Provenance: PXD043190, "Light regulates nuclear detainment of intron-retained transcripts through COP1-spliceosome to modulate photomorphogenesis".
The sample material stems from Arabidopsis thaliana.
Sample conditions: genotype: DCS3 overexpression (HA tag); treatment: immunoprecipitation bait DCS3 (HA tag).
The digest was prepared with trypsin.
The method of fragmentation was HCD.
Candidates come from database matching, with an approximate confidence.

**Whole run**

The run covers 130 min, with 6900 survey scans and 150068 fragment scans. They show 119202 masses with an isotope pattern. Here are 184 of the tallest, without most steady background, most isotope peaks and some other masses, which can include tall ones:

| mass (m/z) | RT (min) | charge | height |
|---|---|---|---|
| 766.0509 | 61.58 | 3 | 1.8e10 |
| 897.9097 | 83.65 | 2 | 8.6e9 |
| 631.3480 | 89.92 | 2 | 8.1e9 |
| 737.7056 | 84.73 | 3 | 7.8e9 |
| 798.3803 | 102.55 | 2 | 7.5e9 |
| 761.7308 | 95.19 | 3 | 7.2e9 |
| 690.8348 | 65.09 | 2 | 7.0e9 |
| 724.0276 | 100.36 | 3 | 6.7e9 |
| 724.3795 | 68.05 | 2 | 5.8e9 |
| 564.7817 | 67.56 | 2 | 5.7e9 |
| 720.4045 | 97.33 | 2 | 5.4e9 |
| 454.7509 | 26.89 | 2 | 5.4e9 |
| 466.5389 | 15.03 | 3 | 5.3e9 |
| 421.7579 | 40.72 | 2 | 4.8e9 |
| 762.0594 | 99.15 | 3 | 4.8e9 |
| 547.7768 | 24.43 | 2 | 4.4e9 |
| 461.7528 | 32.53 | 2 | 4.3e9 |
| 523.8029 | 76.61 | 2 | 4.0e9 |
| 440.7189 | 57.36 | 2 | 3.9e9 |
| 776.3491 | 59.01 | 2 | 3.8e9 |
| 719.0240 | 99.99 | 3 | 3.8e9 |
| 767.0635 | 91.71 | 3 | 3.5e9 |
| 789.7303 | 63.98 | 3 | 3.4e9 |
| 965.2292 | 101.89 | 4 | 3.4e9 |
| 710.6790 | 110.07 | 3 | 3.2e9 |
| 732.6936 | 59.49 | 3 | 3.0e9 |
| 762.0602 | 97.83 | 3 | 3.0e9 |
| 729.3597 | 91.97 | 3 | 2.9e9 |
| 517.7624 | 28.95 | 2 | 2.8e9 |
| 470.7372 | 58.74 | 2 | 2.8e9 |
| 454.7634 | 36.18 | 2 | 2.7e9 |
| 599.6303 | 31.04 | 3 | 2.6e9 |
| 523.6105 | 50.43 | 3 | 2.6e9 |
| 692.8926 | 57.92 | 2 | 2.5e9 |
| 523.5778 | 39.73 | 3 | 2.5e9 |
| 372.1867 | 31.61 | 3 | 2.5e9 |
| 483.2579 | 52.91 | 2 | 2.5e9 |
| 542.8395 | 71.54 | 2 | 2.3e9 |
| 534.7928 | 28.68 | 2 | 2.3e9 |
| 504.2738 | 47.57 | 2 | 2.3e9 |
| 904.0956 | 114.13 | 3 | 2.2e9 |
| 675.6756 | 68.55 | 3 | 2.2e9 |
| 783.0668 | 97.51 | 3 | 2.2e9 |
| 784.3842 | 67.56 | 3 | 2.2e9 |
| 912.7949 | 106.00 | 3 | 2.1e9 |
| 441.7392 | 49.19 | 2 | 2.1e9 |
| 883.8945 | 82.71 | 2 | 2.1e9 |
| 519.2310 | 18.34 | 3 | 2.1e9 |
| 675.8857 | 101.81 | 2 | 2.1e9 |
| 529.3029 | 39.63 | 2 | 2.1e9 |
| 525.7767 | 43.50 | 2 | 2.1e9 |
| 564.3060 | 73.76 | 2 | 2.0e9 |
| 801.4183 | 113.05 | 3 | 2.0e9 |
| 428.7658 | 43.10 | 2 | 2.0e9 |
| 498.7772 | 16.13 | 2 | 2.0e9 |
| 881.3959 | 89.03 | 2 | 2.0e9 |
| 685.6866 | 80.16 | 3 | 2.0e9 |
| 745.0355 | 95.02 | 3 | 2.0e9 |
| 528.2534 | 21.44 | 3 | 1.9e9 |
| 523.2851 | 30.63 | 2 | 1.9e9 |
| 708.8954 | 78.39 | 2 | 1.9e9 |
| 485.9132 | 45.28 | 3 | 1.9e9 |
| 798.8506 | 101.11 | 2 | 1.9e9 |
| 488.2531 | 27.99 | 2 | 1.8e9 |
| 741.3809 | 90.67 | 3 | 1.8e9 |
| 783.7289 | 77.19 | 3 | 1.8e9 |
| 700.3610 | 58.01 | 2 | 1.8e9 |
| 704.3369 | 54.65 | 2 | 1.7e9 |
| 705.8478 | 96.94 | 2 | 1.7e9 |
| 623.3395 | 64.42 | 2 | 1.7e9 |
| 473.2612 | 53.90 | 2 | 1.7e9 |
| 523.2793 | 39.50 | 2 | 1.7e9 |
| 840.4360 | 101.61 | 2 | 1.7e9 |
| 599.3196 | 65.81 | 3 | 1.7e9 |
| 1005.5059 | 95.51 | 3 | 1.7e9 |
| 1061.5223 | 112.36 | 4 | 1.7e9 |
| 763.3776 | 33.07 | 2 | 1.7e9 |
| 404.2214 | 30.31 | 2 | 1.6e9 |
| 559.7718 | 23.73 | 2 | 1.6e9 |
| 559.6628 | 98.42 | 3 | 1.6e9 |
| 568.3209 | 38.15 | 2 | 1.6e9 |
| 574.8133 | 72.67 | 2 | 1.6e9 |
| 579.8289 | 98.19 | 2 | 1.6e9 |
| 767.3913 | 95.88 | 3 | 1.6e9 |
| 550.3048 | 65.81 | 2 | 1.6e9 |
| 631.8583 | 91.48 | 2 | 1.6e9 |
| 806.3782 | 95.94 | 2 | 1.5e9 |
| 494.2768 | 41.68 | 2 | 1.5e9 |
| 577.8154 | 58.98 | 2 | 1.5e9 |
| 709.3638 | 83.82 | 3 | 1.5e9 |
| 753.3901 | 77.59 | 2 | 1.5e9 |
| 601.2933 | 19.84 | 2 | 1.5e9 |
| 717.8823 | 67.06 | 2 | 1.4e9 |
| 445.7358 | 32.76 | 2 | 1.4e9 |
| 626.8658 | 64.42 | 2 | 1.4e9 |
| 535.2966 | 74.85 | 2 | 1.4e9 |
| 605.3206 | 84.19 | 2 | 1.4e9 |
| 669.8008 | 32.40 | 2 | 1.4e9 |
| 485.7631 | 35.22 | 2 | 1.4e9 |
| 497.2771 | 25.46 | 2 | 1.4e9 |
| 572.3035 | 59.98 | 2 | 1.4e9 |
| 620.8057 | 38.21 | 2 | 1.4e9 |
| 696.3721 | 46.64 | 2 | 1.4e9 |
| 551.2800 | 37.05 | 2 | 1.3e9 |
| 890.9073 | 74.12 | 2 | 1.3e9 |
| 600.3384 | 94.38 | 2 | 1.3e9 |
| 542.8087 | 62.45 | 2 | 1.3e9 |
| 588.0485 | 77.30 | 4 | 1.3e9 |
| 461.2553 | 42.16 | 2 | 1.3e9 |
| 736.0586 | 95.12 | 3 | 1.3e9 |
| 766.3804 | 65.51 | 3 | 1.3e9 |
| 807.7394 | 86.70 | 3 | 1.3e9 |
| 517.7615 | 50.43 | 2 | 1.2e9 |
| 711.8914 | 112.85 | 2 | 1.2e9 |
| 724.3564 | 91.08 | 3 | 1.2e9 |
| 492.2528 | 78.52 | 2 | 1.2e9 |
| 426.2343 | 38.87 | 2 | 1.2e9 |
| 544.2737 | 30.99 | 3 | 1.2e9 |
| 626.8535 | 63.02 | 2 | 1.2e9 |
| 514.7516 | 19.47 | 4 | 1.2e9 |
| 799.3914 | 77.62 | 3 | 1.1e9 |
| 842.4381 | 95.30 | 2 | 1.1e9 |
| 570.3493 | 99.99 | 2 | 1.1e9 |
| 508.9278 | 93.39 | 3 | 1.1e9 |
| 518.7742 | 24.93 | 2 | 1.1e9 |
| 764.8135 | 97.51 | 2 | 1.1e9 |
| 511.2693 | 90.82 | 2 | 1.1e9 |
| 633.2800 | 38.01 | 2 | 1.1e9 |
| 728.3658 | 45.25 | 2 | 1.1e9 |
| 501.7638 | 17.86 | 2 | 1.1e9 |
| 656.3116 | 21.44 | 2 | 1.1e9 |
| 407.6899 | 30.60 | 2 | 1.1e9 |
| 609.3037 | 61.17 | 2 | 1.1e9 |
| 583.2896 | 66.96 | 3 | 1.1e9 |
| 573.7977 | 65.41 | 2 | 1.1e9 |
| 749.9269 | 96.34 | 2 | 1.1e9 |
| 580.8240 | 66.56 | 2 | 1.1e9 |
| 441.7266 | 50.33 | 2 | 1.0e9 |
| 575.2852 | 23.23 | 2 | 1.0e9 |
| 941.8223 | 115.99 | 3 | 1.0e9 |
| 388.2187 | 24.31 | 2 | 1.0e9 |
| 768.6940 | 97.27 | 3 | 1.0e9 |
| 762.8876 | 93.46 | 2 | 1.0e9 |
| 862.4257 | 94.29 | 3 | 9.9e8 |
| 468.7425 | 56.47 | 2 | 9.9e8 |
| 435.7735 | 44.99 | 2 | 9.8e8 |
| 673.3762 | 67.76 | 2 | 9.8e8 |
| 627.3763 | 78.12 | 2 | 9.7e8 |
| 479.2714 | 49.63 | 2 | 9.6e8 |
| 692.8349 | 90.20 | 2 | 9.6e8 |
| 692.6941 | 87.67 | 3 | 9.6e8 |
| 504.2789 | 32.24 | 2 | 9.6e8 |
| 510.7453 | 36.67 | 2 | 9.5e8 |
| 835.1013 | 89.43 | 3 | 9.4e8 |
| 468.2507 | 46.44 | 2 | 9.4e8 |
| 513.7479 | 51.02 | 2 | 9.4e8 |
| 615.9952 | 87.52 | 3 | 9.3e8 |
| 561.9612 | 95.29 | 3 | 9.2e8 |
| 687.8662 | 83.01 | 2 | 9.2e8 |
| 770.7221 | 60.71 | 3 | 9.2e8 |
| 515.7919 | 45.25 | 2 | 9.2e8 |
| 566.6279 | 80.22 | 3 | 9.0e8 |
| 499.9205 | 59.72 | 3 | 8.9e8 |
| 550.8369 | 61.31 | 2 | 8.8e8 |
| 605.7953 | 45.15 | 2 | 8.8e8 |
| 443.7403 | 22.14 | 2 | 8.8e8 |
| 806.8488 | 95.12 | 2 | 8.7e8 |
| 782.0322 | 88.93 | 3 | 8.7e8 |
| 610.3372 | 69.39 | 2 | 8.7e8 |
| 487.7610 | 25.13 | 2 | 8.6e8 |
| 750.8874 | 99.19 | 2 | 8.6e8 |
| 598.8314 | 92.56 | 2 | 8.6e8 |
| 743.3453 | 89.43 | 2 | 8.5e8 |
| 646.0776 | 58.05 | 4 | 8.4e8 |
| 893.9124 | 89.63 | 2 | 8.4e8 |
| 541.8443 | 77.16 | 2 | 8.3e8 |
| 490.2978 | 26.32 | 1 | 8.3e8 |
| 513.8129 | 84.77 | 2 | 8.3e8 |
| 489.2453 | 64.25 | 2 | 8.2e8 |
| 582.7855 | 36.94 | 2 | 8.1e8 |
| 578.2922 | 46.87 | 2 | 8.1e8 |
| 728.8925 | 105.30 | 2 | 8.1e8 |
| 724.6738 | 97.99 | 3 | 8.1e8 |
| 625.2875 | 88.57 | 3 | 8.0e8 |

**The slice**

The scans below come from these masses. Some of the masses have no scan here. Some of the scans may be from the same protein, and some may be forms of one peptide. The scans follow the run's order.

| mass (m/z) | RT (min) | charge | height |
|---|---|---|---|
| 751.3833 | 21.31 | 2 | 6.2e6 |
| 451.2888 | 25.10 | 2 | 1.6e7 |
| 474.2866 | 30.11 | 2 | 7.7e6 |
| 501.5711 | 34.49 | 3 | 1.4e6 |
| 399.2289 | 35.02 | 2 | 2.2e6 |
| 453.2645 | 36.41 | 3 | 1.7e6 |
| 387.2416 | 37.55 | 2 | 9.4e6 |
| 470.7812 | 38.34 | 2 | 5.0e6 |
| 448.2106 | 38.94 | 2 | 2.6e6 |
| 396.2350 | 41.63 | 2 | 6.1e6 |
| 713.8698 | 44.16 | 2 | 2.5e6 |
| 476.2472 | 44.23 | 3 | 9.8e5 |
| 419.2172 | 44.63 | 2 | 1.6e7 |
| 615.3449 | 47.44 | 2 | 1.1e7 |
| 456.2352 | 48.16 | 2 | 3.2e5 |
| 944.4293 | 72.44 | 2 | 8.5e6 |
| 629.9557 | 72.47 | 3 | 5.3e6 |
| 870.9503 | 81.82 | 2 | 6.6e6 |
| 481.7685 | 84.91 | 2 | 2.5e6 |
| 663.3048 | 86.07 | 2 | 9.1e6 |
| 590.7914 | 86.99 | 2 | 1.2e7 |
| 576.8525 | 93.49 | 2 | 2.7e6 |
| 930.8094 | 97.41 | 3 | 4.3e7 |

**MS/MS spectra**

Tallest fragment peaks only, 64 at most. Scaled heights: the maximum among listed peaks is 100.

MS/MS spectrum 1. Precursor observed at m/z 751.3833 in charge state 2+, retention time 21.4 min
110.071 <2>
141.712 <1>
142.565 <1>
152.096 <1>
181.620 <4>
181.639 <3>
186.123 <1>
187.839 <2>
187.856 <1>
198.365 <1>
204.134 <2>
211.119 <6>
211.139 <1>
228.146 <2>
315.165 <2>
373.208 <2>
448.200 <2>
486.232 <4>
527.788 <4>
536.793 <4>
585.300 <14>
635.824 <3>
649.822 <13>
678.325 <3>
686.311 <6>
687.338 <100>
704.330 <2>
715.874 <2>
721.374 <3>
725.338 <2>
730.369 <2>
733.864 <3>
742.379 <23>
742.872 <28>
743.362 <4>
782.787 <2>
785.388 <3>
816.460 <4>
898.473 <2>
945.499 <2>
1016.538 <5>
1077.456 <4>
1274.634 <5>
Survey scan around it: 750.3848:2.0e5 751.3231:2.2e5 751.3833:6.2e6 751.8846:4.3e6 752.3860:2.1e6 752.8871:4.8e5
Match: AREEAEVLRDEGK
Estimated probability: 0.99
Alternatives: none
Protein: Protein CHLORORESPIRATORY REDUCTION 41, chloroplastic (CRR41, Q9C685)
Ion assignments:
y2	204.13
y4	448.20
y7	816.46
y8	945.50
y9	1016.54
y11	1274.63
y12++	715.87
b2	228.15
b4	486.23
b6	686.31
b7	785.39
b8	898.47
b9++	527.79
b10++	585.30
b11++	649.82
b12++	678.33
y2-H2O	186.12
y3-H2O	315.17
b2-NH3	211.12
precursor-H2O++	742.38
precursor-NH3++	742.87

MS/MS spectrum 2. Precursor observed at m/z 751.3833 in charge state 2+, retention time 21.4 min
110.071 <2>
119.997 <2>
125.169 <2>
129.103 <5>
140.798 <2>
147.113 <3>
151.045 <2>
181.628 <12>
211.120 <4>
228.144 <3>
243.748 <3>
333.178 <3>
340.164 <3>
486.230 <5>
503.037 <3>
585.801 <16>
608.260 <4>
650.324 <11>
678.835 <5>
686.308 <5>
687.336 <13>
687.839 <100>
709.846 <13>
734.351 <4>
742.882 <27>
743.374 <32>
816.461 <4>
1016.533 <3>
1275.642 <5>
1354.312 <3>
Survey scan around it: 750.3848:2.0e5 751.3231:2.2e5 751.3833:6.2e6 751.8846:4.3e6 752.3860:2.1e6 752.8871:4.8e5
The same precursor as scan 1 and at about the same time. Shared peaks include scan 1's b2, b4, b6, y7 and y9.
Match: AREEAEVLRDEGK
Estimated probability: 0.90
Alternatives: none
Protein: Protein CHLORORESPIRATORY REDUCTION 41, chloroplastic (CRR41, Q9C685)
Ion assignments:
y1	147.11
y3	333.18
y7	816.46
y9	1016.53
b2	228.14
b4	486.23
b6	686.31
y1-H2O	129.10
b2-NH3	211.12
b3-NH3	340.16
precursor-NH3++	742.88

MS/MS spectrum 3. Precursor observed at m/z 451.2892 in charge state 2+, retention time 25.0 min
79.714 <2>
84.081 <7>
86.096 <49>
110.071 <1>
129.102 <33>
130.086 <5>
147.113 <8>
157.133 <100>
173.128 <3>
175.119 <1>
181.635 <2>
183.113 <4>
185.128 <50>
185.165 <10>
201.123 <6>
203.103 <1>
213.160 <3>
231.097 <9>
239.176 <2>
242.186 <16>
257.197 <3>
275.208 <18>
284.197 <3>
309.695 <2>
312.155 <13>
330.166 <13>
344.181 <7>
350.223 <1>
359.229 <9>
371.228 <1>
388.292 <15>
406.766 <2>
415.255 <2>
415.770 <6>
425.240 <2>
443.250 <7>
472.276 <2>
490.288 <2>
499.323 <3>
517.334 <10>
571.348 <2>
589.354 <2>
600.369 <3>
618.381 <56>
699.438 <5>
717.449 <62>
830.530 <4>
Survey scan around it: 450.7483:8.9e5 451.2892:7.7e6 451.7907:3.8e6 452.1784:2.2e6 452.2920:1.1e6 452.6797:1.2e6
Match: ALVTELKK
Estimated probability: 0.99
Alternatives: none
Protein: Chaperonin 60 subunit beta 1, chloroplastic (CPN60B1, P21240)
Ion assignments:
y1	147.11
y2	275.21
y3	388.29
y4	517.33
y5	618.38
y5++	309.70
y6	717.45
y6++	359.23
y7	830.53
y7++	415.77
b2	185.13
b3	284.20
y1-H2O	129.10
y1-NH3	130.09
y2-H2O	257.20
y4-H2O	499.32
y5-H2O	600.37
y6-H2O	699.44
y6-H2O++	350.22
y7-H2O++	406.77
a2	157.13
internal VT-CO	173.13
internal VT-H2O	183.11
internal LV-CO	185.17
internal VT	201.12
internal TE-CO	203.10
internal LV	213.16
internal TE	231.10
internal LK	242.19
internal VTE-H2O	312.16
internal VTE	330.17
internal TEL	344.18
internal ELK	371.23
internal LVTE	443.25
internal TELK	472.28
imm K-NH3	84.08
imm L/I	86.10

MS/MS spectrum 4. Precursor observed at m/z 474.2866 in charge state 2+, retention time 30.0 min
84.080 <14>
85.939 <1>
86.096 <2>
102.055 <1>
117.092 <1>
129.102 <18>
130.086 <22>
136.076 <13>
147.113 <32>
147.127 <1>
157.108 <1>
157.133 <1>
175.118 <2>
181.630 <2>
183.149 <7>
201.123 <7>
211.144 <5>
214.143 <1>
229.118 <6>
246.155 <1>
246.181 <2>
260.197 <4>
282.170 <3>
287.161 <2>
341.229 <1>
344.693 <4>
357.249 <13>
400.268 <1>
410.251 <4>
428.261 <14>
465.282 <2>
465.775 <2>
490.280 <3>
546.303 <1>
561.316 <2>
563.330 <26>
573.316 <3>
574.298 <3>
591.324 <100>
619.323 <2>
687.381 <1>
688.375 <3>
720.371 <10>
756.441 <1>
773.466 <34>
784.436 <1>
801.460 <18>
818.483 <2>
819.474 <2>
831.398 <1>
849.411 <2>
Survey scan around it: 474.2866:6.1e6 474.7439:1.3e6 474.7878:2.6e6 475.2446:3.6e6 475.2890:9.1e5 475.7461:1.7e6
Match: RALSYPLK
Estimated probability: 0.99
Alternatives: none
Protein: Chaperonin 60 subunit beta 1, chloroplastic (CPN60B1, P21240) (or a close relative)
Ion assignments:
y1	147.11
y2	260.20
y3	357.25
b3	341.23
b4	428.26
b5	591.32
b6	688.38
b6++	344.69
b7	801.46
y1-H2O	129.10
y1-NH3	130.09
b4-H2O	410.25
b5-H2O	573.32
b5-NH3	574.30
b5-H2O++	287.16
b7-NH3	784.44
a4	400.27
a5	563.33
a7	773.47
precursor-H2O++	465.28
precursor-NH3++	465.78
internal PL-CO	183.15
internal LS	201.12
internal PL	211.14
imm K-NH3	84.08
imm L/I	86.10
imm Y	136.08

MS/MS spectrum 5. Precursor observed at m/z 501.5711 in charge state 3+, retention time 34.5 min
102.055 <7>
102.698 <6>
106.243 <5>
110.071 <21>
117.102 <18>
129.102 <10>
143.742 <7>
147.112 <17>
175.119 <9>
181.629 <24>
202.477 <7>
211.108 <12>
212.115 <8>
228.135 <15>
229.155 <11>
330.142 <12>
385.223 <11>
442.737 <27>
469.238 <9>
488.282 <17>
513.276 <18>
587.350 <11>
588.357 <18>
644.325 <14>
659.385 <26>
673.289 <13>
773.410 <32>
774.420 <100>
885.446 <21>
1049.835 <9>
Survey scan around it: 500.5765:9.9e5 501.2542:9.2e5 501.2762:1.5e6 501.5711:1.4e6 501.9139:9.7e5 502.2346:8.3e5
Match: unassigned

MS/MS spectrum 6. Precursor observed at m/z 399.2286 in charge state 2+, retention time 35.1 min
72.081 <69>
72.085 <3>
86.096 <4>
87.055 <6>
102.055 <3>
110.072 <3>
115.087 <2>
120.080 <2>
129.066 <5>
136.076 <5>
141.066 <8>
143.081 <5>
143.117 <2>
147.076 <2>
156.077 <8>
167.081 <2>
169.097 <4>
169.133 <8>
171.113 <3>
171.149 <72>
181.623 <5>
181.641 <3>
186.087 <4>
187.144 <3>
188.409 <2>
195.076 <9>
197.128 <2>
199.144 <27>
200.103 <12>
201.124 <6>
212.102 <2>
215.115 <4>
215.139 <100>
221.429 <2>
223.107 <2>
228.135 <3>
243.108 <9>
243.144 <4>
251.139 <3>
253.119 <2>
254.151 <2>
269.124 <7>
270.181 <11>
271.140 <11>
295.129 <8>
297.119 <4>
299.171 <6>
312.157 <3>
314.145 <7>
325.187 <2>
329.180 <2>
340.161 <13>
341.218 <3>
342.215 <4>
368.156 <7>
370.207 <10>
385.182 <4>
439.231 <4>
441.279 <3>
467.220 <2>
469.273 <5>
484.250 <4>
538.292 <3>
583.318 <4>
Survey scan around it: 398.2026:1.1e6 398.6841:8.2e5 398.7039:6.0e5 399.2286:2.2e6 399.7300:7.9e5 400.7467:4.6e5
Match: VVAAGANPV
Estimated probability: 0.95
Alternatives: none
Protein: Chaperonin 60 subunit beta 1, chloroplastic (CPN60B1, P21240) (or a close relative)
Ion assignments:
y2	215.14
y3	329.18
b2	199.14
b3	270.18
b4	341.22
b6	469.27
b7	583.32
y2-H2O	197.13
y3-NH3	312.16
a2	171.15
a6	441.28
internal AA-CO	115.09
internal AG	129.07
internal AA	143.08
internal VA-CO	143.12
internal VA	171.11
internal AN	186.09
internal AAG	200.10
internal NP	212.10
internal GAN	243.11
internal AAGA	271.14
internal VAAG	299.17
internal AGAN	314.15
internal GANP	340.16
imm V	72.08
imm N	87.06

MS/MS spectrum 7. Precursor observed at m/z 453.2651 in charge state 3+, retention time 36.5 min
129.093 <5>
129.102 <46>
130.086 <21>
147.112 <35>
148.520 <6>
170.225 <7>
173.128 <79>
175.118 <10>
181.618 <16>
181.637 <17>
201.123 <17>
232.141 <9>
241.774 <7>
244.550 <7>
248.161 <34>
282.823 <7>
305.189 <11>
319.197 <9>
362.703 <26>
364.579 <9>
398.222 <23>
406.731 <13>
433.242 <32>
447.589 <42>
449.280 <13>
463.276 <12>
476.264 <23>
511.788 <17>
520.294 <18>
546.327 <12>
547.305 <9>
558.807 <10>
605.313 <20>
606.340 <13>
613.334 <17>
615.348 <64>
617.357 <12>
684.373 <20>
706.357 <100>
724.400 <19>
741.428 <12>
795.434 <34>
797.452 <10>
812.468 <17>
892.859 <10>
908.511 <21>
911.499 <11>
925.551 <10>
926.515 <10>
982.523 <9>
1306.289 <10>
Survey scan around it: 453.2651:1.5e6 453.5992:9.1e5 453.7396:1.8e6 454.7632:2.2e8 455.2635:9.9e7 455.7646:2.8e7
Match: KLRVEDALNATK
Estimated probability: 0.99
Alternatives: none
Protein: Chaperonin 60 subunit beta 1, chloroplastic (CPN60B1, P21240) (or a close relative)
Ion assignments:
y1	147.11
y2	248.16
y3	319.20
y4	433.24
y5	546.33
y6	617.36
y10++	558.81
y11++	615.35
b6	741.43
b7	812.47
b7++	406.73
b8	925.55
b8++	463.28
b9++	520.29
b11++	606.34
y1-H2O	129.10
y1-NH3	130.09
b5-NH3++	305.19
b6-NH3	724.40
b6-NH3++	362.70
b7-NH3	795.43
b7-NH3++	398.22
b8-NH3	908.51
b9-NH3++	511.79
b10-NH3++	547.31
precursor-NH3+++	447.59

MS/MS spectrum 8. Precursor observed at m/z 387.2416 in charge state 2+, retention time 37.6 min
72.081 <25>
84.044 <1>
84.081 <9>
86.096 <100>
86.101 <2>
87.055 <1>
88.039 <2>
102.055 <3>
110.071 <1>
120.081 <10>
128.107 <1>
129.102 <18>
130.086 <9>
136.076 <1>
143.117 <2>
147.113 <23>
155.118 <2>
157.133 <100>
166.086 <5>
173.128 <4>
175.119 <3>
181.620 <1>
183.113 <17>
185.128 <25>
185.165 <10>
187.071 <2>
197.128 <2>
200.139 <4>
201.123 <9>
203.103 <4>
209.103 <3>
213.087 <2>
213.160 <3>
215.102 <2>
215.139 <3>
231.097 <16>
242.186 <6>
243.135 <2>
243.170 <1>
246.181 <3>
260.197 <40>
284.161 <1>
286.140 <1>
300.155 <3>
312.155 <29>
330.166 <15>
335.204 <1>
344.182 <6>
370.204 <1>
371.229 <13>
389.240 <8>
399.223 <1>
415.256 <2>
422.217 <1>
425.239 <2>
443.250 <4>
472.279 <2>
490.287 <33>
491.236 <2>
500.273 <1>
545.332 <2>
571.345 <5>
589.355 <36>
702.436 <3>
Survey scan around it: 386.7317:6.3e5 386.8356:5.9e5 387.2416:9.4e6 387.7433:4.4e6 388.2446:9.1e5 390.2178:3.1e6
Against scan 3, the neutral mass is about 128.10 Da lighter. The peaks in common include that scan's b2 and y1. Moved by the same mass: scan 3's y3 to 260.20 (y2 here), y4 to 389.24 (y3 here), y5 to 490.29 (y4 here), y6 to 589.36 (y5 here), y7 to 702.44 (y6 here).
Match: ALVTELK
Estimated probability: 0.95
Alternatives: none
Protein: Chaperonin 60 subunit beta 1, chloroplastic (CPN60B1, P21240)
Ion assignments:
y1	147.11
y2	260.20
y3	389.24
y4	490.29
y5	589.36
y6	702.44
b2	185.13
y1-H2O	129.10
y1-NH3	130.09
y2-H2O	242.19
y2-NH3	243.17
y3-H2O	371.23
y4-H2O	472.28
y5-H2O	571.35
a2	157.13
internal VT-CO	173.13
internal VT-H2O	183.11
internal LV-CO	185.17
internal VT	201.12
internal TE-CO	203.10
internal TE-H2O	213.09
internal LV	213.16
internal EL-CO	215.14
internal TE	231.10
internal EL	243.14
internal VTE-H2O	312.16
internal VTE	330.17
internal TEL	344.18
internal LVTE	443.25
imm V	72.08
imm E-H2O	84.04
imm K-NH3	84.08
imm L/I	86.10
imm E	102.06

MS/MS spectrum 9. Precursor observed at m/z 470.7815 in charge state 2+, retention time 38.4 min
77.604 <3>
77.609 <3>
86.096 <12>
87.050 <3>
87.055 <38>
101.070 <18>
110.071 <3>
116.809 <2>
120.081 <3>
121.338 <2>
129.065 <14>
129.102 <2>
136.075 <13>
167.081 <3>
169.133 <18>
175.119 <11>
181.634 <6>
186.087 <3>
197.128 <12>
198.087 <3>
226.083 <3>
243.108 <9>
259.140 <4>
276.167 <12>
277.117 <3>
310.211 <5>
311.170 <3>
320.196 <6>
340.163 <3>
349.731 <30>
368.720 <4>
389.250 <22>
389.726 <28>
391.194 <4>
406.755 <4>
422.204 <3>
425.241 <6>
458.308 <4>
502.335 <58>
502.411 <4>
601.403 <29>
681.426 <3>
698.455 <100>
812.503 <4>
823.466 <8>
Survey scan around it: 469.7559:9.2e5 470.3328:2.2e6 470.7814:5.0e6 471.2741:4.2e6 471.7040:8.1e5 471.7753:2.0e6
Match: GANPVLITR
Estimated probability: 0.99
Alternatives: none
Protein: Chaperonin 60 subunit beta 1, chloroplastic (CPN60B1, P21240) (or a close relative)
Ion assignments:
y1	175.12
y2	276.17
y3	389.25
y4	502.34
y5	601.40
y6	698.46
y6++	349.73
y7	812.50
y7++	406.76
b2	129.07
b3	243.11
b4	340.16
y2-NH3	259.14
y6-NH3	681.43
b3-NH3	226.08
b5-NH3	422.20
a2	101.07
internal PV-CO	169.13
internal AN	186.09
internal PV	197.13
internal PVL	310.21
internal NPV	311.17
imm L/I	86.10
imm N	87.06

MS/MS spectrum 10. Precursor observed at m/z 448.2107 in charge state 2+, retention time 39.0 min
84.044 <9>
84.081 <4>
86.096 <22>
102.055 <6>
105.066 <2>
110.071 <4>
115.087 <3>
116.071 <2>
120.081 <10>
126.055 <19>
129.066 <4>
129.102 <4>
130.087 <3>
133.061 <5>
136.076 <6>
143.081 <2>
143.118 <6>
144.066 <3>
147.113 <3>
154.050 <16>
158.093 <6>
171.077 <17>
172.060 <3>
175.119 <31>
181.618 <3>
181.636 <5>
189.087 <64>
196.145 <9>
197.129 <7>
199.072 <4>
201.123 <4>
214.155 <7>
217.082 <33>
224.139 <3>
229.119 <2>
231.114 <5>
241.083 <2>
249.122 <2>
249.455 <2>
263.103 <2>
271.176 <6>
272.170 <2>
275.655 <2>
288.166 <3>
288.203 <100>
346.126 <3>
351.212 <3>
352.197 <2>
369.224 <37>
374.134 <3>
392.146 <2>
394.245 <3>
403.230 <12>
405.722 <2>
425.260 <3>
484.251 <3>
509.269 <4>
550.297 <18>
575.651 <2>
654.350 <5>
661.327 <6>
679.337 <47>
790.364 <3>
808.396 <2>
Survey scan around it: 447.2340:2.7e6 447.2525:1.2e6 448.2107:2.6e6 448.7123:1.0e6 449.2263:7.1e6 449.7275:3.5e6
Match: SEEFDIR
Estimated probability: 0.98
Alternatives: none
Protein: Transcription initiation factor IIB-1 (TFIIB1, P48512) (or a close relative)
Ion assignments:
y1	175.12
y2	288.20
y3	403.23
y4	550.30
y4++	275.66
y5	679.34
y6	808.40
b2	217.08
b3	346.13
y1-NH3	158.09
y2-NH3	271.18
y5-H2O	661.33
y6-H2O	790.36
b2-H2O	199.07
a2	189.09
internal DI-CO	201.12
internal DI	229.12
internal FD	263.10
internal EFD-H2O	374.13
internal EFD	392.15
imm E-H2O	84.04
imm L/I	86.10
imm E	102.06
imm F	120.08

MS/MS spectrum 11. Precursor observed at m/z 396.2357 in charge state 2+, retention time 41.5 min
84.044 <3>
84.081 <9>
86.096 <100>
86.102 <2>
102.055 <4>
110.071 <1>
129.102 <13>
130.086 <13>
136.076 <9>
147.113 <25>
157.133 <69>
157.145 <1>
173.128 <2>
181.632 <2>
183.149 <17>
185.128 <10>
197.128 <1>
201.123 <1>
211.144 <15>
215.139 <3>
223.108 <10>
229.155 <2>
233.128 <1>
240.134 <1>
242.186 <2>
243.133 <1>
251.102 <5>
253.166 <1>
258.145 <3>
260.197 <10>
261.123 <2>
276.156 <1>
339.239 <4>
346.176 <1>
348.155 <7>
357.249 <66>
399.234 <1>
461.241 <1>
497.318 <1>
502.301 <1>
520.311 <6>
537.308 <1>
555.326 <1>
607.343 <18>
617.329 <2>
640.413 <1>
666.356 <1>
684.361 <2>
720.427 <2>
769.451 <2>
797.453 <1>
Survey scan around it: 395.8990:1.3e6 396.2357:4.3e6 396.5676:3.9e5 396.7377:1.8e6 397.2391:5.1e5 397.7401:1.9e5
Against scan 4, the neutral mass is about 156.10 Da lighter. Shared peaks include that scan's y1, y2 and y3. Moved by the same mass: that scan's b3 to 185.13 (b2 here).
Match: ALSYPLK
Estimated probability: 0.99
Alternatives: none
Protein: Chaperonin 60 subunit beta 1, chloroplastic (CPN60B1, P21240) (or a close relative)
Ion assignments:
y1	147.11
y2	260.20
y3	357.25
y4	520.31
y5	607.34
y6	720.43
b2	185.13
y1-H2O	129.10
y1-NH3	130.09
y2-H2O	242.19
y3-H2O	339.24
y4-H2O	502.30
a2	157.13
internal LS-CO	173.13
internal PL-CO	183.15
internal LS	201.12
internal PL	211.14
internal SY-CO	223.11
internal YP-CO	233.13
internal SY	251.10
internal YP	261.12
internal SYP	348.16
internal LSYP	461.24
imm K-NH3	84.08
imm L/I	86.10
imm Y	136.08

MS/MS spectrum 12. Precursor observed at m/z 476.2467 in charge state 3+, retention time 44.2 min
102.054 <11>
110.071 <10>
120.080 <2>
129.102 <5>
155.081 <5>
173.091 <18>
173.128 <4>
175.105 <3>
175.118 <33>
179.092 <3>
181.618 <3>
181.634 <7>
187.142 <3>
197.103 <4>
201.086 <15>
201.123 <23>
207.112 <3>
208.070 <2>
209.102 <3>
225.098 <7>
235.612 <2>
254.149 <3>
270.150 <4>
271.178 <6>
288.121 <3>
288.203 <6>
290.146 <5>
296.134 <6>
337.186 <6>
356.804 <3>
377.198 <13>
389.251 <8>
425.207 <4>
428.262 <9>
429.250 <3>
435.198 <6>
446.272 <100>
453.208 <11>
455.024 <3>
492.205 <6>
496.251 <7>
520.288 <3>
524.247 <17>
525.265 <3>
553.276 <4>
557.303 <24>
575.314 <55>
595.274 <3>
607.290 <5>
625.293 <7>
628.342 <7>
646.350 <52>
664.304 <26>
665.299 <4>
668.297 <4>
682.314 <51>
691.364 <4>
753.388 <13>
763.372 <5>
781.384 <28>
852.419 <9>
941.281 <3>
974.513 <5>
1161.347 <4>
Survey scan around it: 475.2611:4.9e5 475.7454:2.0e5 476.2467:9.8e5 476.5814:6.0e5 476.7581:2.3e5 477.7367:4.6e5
Match: DISHATGVAEGTIR
Estimated probability: 0.99
Alternatives: none
Protein: Transcription initiation factor IIB-1 (TFIIB1, P48512)
Ion assignments:
y1	175.12
y2	288.20
y3	389.25
y4	446.27
y5	575.31
y6	646.35
b4	453.21
b5	524.25
b6	625.29
b7	682.31
b8	781.38
b9	852.42
y2-NH3	271.18
y4-H2O	428.26
y5-H2O	557.30
y6-H2O	628.34
b4-H2O	435.20
b7-H2O	664.30
b8-H2O	763.37
a2	201.12
a5	496.25
a8	753.39
internal AT-H2O	155.08
internal AT	173.09
internal SH-CO	197.10
internal AE	201.09
internal HA	209.10
internal SH	225.10
internal EGT	288.12
internal SHA	296.13
imm E	102.05
imm H	110.07

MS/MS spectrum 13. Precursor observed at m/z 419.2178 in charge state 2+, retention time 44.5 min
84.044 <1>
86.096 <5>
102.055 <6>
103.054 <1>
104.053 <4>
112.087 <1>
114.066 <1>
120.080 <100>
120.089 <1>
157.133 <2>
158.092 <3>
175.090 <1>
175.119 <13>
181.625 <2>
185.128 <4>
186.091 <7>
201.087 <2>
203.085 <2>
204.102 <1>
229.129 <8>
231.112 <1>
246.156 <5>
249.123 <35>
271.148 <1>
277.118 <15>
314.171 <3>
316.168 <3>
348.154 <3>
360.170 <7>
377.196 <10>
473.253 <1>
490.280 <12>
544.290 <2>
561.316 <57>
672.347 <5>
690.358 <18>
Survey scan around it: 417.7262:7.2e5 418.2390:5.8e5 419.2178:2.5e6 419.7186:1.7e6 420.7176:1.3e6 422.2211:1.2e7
Match: FEALMAR
Estimated probability: 0.99
Alternatives: none
Protein: Protein CHLORORESPIRATORY REDUCTION 41, chloroplastic (CRR41, Q9C685)
Ion assignments:
y1	175.12
y2	246.16
y3	377.20
y4	490.28
y5	561.32
y6	690.36
b2	277.12
b3	348.15
y1-NH3	158.09
y2-NH3	229.13
y3-NH3	360.17
y4-NH3	473.25
y5-NH3	544.29
y6-H2O	672.35
a2	249.12
internal AL-CO	157.13
internal MA-CO	175.09
internal AL	185.13
internal EA	201.09
internal MA	203.09
internal EAL	314.17
internal ALM	316.17
imm E-H2O	84.04
imm L/I	86.10
imm E	102.06
imm M	104.05
imm R-NH3	112.09
imm F	120.08

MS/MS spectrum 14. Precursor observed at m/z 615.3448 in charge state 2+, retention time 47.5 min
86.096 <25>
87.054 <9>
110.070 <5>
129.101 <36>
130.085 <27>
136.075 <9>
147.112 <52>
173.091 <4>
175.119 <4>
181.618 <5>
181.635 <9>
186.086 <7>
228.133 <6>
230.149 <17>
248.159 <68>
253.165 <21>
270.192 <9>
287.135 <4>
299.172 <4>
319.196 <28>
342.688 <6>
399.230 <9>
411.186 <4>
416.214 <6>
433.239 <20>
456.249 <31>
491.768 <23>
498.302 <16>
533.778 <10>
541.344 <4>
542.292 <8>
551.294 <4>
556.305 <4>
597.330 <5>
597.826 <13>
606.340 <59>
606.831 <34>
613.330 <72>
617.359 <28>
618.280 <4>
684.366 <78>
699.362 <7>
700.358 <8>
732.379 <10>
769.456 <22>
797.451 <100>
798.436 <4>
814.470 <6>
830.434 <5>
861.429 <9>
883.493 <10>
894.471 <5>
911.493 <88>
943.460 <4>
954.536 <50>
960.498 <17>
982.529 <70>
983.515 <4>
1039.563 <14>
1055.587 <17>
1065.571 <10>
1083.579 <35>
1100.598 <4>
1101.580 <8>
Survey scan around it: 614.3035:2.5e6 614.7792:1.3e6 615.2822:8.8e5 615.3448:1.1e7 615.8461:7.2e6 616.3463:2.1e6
Against scan 7, the neutral mass is about 128.10 Da lighter. The peaks in common include that scan's y1, y2, y3, y4 and y6. Moved by the same mass, divided by the ion's charge: scan 7's b6 to 613.33 (b5 here), b7 to 684.37 (b6 here), b7++ to 342.69 (b6++ here), b8 to 797.45 (b7 here), b8++ to 399.23 (b7++ here).
Match: LRVEDALNATK
Estimated probability: 0.99
Alternatives: none
Protein: Chaperonin 60 subunit beta 1, chloroplastic (CPN60B1, P21240) (or a close relative)
Ion assignments:
y1	147.11
y2	248.16
y3	319.20
y4	433.24
y6	617.36
y8	861.43
y9	960.50
b2	270.19
b4	498.30
b5	613.33
b6	684.37
b6++	342.69
b7	797.45
b7++	399.23
b8	911.49
b8++	456.25
b9	982.53
b9++	491.77
b10	1083.58
b10++	542.29
y1-H2O	129.10
y1-NH3	130.09
y2-H2O	230.15
y4-NH3	416.21
b2-NH3	253.17
b8-NH3	894.47
b10-H2O	1065.57
b10-NH3++	533.78
a7	769.46
a8	883.49
a9	954.54
a10	1055.59
precursor-H2O++	606.34
precursor-NH3++	606.83
internal AT	173.09
internal NA	186.09
internal LN	228.13
internal NAT	287.14
internal ALN	299.17
imm L/I	86.10
imm N	87.05

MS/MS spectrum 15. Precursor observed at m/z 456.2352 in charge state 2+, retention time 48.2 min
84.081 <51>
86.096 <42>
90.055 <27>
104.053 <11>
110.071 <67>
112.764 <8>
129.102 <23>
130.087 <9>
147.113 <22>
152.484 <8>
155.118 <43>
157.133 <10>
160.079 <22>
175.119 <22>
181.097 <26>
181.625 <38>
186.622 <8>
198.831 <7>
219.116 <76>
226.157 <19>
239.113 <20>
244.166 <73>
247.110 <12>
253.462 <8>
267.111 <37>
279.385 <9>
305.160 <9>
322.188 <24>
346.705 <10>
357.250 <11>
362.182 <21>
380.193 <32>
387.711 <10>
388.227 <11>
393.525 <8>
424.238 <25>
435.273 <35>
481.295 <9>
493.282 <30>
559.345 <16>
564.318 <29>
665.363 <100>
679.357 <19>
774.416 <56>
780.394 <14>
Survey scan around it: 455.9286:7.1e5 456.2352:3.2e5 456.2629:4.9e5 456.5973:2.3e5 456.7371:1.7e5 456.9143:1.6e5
Match: M[+15.9949]VTELFR
Estimated probability: 0.99
Alternatives: none
Protein: Protein CHLORORESPIRATORY REDUCTION 41, chloroplastic (CRR41, Q9C685)
Ion assignments:
y1	175.12
y2	322.19
y3	435.27
y4	564.32
y5	665.36
b2	247.11
y2-NH3	305.16
a2	219.12
precursor-CH4SO++	424.24
imm L/I	86.10
imm M	104.05

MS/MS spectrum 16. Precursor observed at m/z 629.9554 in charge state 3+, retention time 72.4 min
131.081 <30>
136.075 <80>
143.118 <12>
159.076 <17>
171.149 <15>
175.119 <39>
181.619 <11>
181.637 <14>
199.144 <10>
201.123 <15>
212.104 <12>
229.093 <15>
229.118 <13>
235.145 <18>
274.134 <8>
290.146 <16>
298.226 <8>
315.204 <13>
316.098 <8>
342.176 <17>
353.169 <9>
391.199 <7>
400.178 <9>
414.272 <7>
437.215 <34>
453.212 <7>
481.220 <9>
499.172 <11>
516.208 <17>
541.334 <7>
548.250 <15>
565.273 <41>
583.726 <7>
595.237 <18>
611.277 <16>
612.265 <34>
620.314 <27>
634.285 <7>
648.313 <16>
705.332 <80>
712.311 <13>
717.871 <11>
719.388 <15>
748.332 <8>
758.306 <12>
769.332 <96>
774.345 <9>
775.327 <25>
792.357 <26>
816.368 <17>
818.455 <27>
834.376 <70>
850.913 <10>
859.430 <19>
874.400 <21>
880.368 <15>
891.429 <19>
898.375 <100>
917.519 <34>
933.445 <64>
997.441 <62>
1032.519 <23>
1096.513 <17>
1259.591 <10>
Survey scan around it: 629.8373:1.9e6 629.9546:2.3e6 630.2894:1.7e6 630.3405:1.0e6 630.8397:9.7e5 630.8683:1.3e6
Match: SAENNLYVVEGM[+15.9949]QFDR
Estimated probability: 0.99
Alternatives: none
Protein: Chaperonin 60 subunit beta 1, chloroplastic (CPN60B1, P21240) (or a close relative)
Ion assignments:
y1	175.12
y2	290.15
y3	437.22
y4	565.27
y5	712.31
y6	769.33
y7	898.38
y8	997.44
y9	1096.51
y10	1259.59
b2	159.08
b5	516.21
b7	792.36
b8	891.43
y4-NH3	548.25
y4-H2O++	274.13
y5-CH4SO	648.31
y6-CH4SO	705.33
y7-CH4SO	834.38
y7-H2O	880.37
y8-CH4SO	933.45
y9-CH4SO	1032.52
b5-NH3	499.17
b6-H2O	611.28
b6-NH3	612.27
b7-H2O	774.35
b7-NH3	775.33
b8-NH3	874.40
a2	131.08
internal VV-CO	171.15
internal VV	199.14
internal VE-CO	201.12
internal NN	229.09
internal VE	229.12
internal NNL	342.18
internal NLY	391.20
imm Y	136.08

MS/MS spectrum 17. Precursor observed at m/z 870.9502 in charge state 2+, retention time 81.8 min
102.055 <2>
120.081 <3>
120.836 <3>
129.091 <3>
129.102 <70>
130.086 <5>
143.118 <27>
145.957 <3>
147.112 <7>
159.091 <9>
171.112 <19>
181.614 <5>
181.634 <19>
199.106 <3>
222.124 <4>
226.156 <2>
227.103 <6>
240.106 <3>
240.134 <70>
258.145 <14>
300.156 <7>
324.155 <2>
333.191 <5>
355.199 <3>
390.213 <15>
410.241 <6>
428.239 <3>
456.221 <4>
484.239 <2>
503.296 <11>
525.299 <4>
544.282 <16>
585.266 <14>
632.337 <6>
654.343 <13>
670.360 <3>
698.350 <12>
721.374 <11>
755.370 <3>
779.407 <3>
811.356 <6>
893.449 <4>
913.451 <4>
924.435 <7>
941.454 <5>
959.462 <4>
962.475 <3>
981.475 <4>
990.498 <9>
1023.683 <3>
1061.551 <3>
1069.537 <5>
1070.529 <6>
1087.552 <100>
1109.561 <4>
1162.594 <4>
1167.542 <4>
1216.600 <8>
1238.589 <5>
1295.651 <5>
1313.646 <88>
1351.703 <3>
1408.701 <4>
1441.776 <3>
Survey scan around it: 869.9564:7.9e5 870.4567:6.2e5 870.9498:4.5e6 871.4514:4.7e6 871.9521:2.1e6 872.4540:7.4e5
Match: GIEKPEPPNFEIGWK
Estimated probability: 0.99
Alternatives: none
Protein: Protein CHLORORESPIRATORY REDUCTION 41, chloroplastic (CRR41, Q9C685)
Ion assignments:
y1	147.11
y2	333.19
y3	390.21
y4	503.30
y5	632.34
y6	779.41
y7	893.45
y8	990.50
y9	1087.55
y9++	544.28
y10	1216.60
y11	1313.65
y12++	721.37
b2	171.11
b3	300.16
b5	525.30
b6	654.34
b10	1109.56
b11	1238.59
b13	1408.70
y1-H2O	129.10
y1-NH3	130.09
y9-H2O	1069.54
y9-NH3	1070.53
y11-H2O	1295.65
b4-H2O	410.24
a2	143.12
internal PE-CO	199.11
internal KP	226.16
internal PE	227.10
internal EK-H2O	240.13
internal EK	258.15
internal PEP	324.16
internal EKP	355.20
internal PPNF	456.22
internal EKPE	484.24
internal PPNFE	585.27
internal PPNFEI	698.35
imm E	102.06
imm F	120.08
imm W	159.09

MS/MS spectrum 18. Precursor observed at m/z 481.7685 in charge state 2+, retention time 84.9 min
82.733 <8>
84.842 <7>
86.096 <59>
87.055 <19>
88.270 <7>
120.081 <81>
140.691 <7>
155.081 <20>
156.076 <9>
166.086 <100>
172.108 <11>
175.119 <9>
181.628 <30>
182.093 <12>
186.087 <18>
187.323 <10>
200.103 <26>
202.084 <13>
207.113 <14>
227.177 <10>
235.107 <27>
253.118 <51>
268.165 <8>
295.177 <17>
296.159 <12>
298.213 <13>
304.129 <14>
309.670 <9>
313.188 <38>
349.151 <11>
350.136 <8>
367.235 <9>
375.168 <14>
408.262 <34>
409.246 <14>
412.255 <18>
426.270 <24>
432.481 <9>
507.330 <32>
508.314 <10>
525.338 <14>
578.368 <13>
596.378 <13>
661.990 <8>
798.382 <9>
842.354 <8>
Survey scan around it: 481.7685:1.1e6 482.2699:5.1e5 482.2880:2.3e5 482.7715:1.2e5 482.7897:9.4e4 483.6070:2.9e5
Match: QAILVANSF
Estimated probability: 0.99
Alternatives: none
Protein: Protein CHLORORESPIRATORY REDUCTION 41, chloroplastic (CRR41, Q9C685)
Ion assignments:
y1	166.09
y2	253.12
b2	200.10
b3	313.19
b4	426.27
b5	525.34
b6	596.38
y2-H2O	235.11
y3-H2O	349.15
y3-NH3	350.14
b2-H2O	182.09
b3-H2O	295.18
b3-NH3	296.16
b4-H2O	408.26
b4-NH3	409.25
b5-H2O	507.33
b5-NH3	508.31
b6-H2O	578.37
a2	172.11
internal AN	186.09
internal NS	202.08
internal IL	227.18
internal AIL	298.21
imm L/I	86.10
imm N	87.06
imm F	120.08

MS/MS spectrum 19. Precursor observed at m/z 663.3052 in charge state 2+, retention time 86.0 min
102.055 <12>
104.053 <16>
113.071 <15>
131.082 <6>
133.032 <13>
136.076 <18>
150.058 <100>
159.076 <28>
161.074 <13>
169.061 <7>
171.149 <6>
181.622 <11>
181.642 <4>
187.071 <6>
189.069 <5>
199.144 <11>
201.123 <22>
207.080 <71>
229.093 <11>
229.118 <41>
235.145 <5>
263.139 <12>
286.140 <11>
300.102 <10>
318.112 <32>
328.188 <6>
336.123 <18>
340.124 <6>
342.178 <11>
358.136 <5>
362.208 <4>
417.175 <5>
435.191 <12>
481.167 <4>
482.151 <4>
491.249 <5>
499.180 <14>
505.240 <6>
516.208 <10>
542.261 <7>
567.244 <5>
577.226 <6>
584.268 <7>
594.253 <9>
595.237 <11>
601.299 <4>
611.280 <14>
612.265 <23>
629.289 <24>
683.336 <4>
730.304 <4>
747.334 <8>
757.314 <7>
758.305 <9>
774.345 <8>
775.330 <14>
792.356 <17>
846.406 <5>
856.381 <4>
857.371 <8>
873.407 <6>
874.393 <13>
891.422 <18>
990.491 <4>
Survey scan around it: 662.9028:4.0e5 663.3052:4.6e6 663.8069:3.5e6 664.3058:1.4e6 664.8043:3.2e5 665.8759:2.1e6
Against scan 16, the neutral mass is about 562.25 Da lighter. The peaks in common include that scan's b2, b5, b7 and b8. Moved by the same mass: that scan's y5 to 150.06 (y1 here), y6 to 207.08 (y2 here), y7 to 336.12 (y3 here), y8 to 435.19 (y4 here).
Match: SAENNLYVVEGM
Estimated probability: 0.99
Alternatives: none
Protein: Chaperonin 60 subunit beta 1, chloroplastic (CPN60B1, P21240) (or a close relative)
Ion assignments:
y1	150.06
y2	207.08
y3	336.12
y4	435.19
b2	159.08
b5	516.21
b6	629.29
b7	792.36
b8	891.42
b9	990.49
y2-H2O	189.07
y3-H2O	318.11
b5-NH3	499.18
b6-H2O	611.28
b6-NH3	612.27
b7-H2O	774.35
b7-NH3	775.33
b8-H2O	873.41
b8-NH3	874.39
a2	131.08
internal EG-H2O	169.06
internal VV-CO	171.15
internal EG	187.07
internal VV	199.14
internal VE-CO	201.12
internal NN	229.09
internal VE	229.12
internal YV-CO	235.15
internal YV	263.14
internal VEG	286.14
internal VVE	328.19
internal ENN-H2O	340.12
internal NNL	342.18
internal ENN	358.14
internal YVV	362.21
internal YVVE	491.25
internal NNLY	505.24
imm E	102.06
imm M	104.05
imm Y	136.08

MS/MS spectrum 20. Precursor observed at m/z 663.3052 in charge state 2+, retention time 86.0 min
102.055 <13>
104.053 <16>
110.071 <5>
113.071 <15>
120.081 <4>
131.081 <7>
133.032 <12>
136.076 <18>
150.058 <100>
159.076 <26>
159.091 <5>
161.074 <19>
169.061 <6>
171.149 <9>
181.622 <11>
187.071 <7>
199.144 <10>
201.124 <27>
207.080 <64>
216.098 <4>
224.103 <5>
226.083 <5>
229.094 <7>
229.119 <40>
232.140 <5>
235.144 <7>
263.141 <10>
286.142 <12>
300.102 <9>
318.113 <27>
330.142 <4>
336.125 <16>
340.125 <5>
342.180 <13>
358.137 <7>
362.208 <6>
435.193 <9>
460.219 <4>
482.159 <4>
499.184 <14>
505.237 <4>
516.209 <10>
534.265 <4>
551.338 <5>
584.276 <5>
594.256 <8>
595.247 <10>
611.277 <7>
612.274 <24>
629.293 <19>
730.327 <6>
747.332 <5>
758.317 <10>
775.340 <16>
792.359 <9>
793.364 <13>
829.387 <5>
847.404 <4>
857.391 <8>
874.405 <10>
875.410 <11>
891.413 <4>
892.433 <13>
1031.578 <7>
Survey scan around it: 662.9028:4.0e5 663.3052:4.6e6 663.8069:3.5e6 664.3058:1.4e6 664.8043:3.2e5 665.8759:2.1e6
The same precursor as scan 19 and at about the same time. Recurring here: scan 19's b5, b6, b7, b8, y1, y2, y3 and y4.
Match: SAENNLYVVEGM
Estimated probability: 0.99
Alternatives: none
Protein: Chaperonin 60 subunit beta 1, chloroplastic (CPN60B1, P21240) (or a close relative)
Ion assignments:
y1	150.06
y2	207.08
y3	336.13
y4	435.19
y5	534.27
b2	159.08
b5	516.21
b6	629.29
b7	792.36
b8	891.41
y3-H2O	318.11
b5-NH3	499.18
b6-H2O	611.28
b6-NH3	612.27
b7-NH3	775.34
b8-NH3	874.41
a2	131.08
internal EG-H2O	169.06
internal VV-CO	171.15
internal EG	187.07
internal VV	199.14
internal VE-CO	201.12
internal NN	229.09
internal VE	229.12
internal YV-CO	235.14
internal YV	263.14
internal VEG	286.14
internal ENN-H2O	340.13
internal NNL	342.18
internal ENN	358.14
internal YVV	362.21
imm E	102.06
imm M	104.05
imm Y	136.08

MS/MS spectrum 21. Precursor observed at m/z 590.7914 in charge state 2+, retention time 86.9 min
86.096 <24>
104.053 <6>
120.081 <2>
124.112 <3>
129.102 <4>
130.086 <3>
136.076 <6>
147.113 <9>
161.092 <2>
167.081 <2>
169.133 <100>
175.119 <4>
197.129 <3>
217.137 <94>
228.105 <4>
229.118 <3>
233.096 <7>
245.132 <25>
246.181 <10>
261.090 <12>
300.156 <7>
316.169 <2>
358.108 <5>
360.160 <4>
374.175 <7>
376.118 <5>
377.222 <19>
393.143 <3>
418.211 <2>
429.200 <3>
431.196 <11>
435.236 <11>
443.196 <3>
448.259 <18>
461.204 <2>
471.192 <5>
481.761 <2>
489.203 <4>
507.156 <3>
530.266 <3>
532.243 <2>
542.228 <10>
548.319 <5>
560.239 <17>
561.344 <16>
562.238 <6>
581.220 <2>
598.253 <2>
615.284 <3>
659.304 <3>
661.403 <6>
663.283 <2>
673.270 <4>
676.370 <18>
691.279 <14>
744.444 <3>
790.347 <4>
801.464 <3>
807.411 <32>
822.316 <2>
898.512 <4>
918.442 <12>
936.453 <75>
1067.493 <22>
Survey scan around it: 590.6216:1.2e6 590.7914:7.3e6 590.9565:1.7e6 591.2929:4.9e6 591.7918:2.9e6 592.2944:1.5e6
Match: LMEMDLAMVK
Estimated probability: 0.99
Alternatives: none
Protein: Protein CHLORORESPIRATORY REDUCTION 41, chloroplastic (CRR41, Q9C685)
Ion assignments:
y1	147.11
y2	246.18
y3	377.22
y4	448.26
y5	561.34
y6	676.37
y7	807.41
y8	936.45
y9	1067.49
b2	245.13
b3	374.18
y1-H2O	129.10
y1-NH3	130.09
y8-H2O	918.44
a2	217.14
internal DL	229.12
internal ME-CO	233.10
internal ME	261.09
internal DLA	300.16
internal LAM	316.17
internal EMD-H2O	358.11
internal MDL	360.16
internal EMD	376.12
internal MDLA	431.20
internal EMDL	489.20
internal MEMD	507.16
imm L/I	86.10
imm M	104.05

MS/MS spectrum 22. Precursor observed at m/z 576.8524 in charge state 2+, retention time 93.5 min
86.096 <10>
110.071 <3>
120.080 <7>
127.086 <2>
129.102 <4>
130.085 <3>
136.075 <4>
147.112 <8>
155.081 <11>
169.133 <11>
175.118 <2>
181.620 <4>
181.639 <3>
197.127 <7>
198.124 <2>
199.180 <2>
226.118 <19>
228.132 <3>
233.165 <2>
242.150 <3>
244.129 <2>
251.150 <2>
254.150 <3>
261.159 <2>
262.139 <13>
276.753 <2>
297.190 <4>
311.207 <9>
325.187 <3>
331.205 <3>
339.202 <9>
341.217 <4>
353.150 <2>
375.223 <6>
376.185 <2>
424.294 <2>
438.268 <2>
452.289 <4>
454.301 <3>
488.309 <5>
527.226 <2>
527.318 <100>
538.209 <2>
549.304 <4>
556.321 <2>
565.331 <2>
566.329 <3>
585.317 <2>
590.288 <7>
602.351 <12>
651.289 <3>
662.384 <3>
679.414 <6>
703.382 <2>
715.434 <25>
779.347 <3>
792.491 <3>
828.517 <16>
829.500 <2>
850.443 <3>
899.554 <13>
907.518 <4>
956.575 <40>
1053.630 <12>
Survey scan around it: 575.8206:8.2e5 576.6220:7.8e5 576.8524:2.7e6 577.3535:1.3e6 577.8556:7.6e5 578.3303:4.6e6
Match: VPGAILNLIDK
Estimated probability: 0.99
Alternatives: none
Protein: Senescence/dehydration-associated protein At3g51250 (At3g51250, Q9SD22)
Ion assignments:
y1	147.11
y2	262.14
y3	375.22
y4	488.31
y5	602.35
y6	715.43
y7	828.52
y8	899.55
y9	956.58
y10	1053.63
y10++	527.32
b2	197.13
b3	254.15
b4	325.19
b5	438.27
y1-H2O	129.10
y1-NH3	130.09
y2-H2O	244.13
y5-NH3	585.32
a2	169.13
a4	297.19
internal PG-CO	127.09
internal PG	155.08
internal PGA	226.12
internal LN	228.13
internal GAI	242.15
internal PGAI	339.20
internal ILN	341.22
internal PGAIL	452.29
internal ILNL	454.30
internal PGAILN	566.33
imm L/I	86.10
Likely also present: DHPGMIQVFLGSDGVR, charge 3, m/z 576.62; its peaks: y1 175.12, b5 538.21, y6 590.29, b6 651.29, b7 779.35, y8 850.44

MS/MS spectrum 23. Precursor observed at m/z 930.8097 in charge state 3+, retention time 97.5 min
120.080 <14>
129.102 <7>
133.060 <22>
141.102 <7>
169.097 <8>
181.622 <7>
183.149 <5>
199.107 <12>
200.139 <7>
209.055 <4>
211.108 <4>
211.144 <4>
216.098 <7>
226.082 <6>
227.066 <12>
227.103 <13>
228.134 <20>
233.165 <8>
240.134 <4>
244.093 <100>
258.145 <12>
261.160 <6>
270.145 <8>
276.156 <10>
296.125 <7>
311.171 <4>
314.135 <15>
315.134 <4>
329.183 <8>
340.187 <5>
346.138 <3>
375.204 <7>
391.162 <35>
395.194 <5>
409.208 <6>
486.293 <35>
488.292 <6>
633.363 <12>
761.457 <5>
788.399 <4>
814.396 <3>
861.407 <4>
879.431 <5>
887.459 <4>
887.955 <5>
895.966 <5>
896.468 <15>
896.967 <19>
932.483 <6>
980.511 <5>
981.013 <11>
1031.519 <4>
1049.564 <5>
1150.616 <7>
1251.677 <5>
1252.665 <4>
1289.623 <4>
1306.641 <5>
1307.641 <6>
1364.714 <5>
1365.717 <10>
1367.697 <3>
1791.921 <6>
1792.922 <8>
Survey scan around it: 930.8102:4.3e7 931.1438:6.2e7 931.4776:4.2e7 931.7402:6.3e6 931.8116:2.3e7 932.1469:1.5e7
Match: DQFINLTPAPESINTTSAEKFPIEK
Estimated probability: 0.90
Alternatives: none
Protein: Protein CHLORORESPIRATORY REDUCTION 41, chloroplastic (CRR41, Q9C685)
Ion assignments:
y2	276.16
y4	486.29
y5	633.36
y6	761.46
y12	1364.71
y16++	895.97
b2	244.09
b3	391.16
y1-H2O	129.10
y2-H2O	258.15
y16-NH3++	887.46
b2-H2O	226.08
b2-NH3	227.07
a2	216.10
internal PA-CO	141.10
internal PA	169.10
internal PI-CO	183.15
internal TP	199.11
internal IN-CO	200.14
internal PI	211.14
internal PE	227.10
internal IN	228.13
internal FI-CO	233.17
internal FI	261.16
internal TPA	270.15
internal PES-H2O	296.13
internal NLT-H2O	311.17
internal PES	314.14
internal NLT	329.18
internal PIE	340.19
internal FIN	375.20
internal PAPE	395.19
imm F	120.08
y16-NH3++ M+1	887.96

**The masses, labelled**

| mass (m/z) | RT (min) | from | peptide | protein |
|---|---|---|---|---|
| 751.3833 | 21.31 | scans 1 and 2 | AREEAEVLRDEGK | CRR41 |
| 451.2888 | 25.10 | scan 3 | ALVTELKK | CPN60B1 |
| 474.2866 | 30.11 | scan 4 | RALSYPLK | CPN60B1 (or a close relative) |
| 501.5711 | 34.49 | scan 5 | no label | - |
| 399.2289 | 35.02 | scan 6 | VVAAGANPV | CPN60B1 (or a close relative) |
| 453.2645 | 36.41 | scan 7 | KLRVEDALNATK | CPN60B1 (or a close relative) |
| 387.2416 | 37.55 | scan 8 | ALVTELK | CPN60B1 |
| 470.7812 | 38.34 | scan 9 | GANPVLITR | CPN60B1 (or a close relative) |
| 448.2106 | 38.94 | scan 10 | SEEFDIR | TFIIB1 (or a close relative) |
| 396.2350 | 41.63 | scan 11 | ALSYPLK | CPN60B1 (or a close relative) |
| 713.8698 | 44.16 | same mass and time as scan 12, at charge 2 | DISHATGVAEGTIR | TFIIB1 |
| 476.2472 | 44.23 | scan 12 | DISHATGVAEGTIR | TFIIB1 |
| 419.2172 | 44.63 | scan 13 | FEALMAR | CRR41 |
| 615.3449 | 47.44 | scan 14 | LRVEDALNATK | CPN60B1 (or a close relative) |
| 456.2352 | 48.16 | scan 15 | M[+15.9949]VTELFR | CRR41 |
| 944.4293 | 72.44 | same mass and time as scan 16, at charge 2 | SAENNLYVVEGM[+15.9949]QFDR | CPN60B1 (or a close relative) |
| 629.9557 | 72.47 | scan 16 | SAENNLYVVEGM[+15.9949]QFDR | CPN60B1 (or a close relative) |
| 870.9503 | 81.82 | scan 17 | GIEKPEPPNFEIGWK | CRR41 |
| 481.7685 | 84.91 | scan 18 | QAILVANSF | CRR41 |
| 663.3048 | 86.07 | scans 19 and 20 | SAENNLYVVEGM | CPN60B1 (or a close relative) |
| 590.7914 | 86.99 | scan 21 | LMEMDLAMVK | CRR41 |
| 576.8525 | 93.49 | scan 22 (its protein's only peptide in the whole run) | VPGAILNLIDK | At3g51250 (rests on one peptide) |
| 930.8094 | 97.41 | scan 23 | DQFINLTPAPESINTTSAEKFPIEK | CRR41 |

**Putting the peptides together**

- Scans 1, 2, 13, 15, 17, 18, 21 and 23: 7 peptides of Protein CHLORORESPIRATORY REDUCTION 41, chloroplastic (CRR41, Q9C685). These scans cover residues 47-71, 85-99, 121-127, 146-158, 163-169, 173-182 and 203-211 of its 211 residues.
- Scans 3, 4, 6, 7, 8, 9, 11, 14, 16, 19 and 20: 10 peptides of Chaperonin 60 subunit beta 1, chloroplastic (CPN60B1, P21240). These scans cover residues 161-173, 181-188, 236-251, 447-458 and 501-508 of its 600 residues. 8 of the peptides could also come from a close relative.
- Scans 10 and 12: 2 peptides of Transcription initiation factor IIB-1 (TFIIB1, P48512). These scans cover residues 237-243 and 269-282 of its 312 residues. 1 of the peptides could also come from a close relative.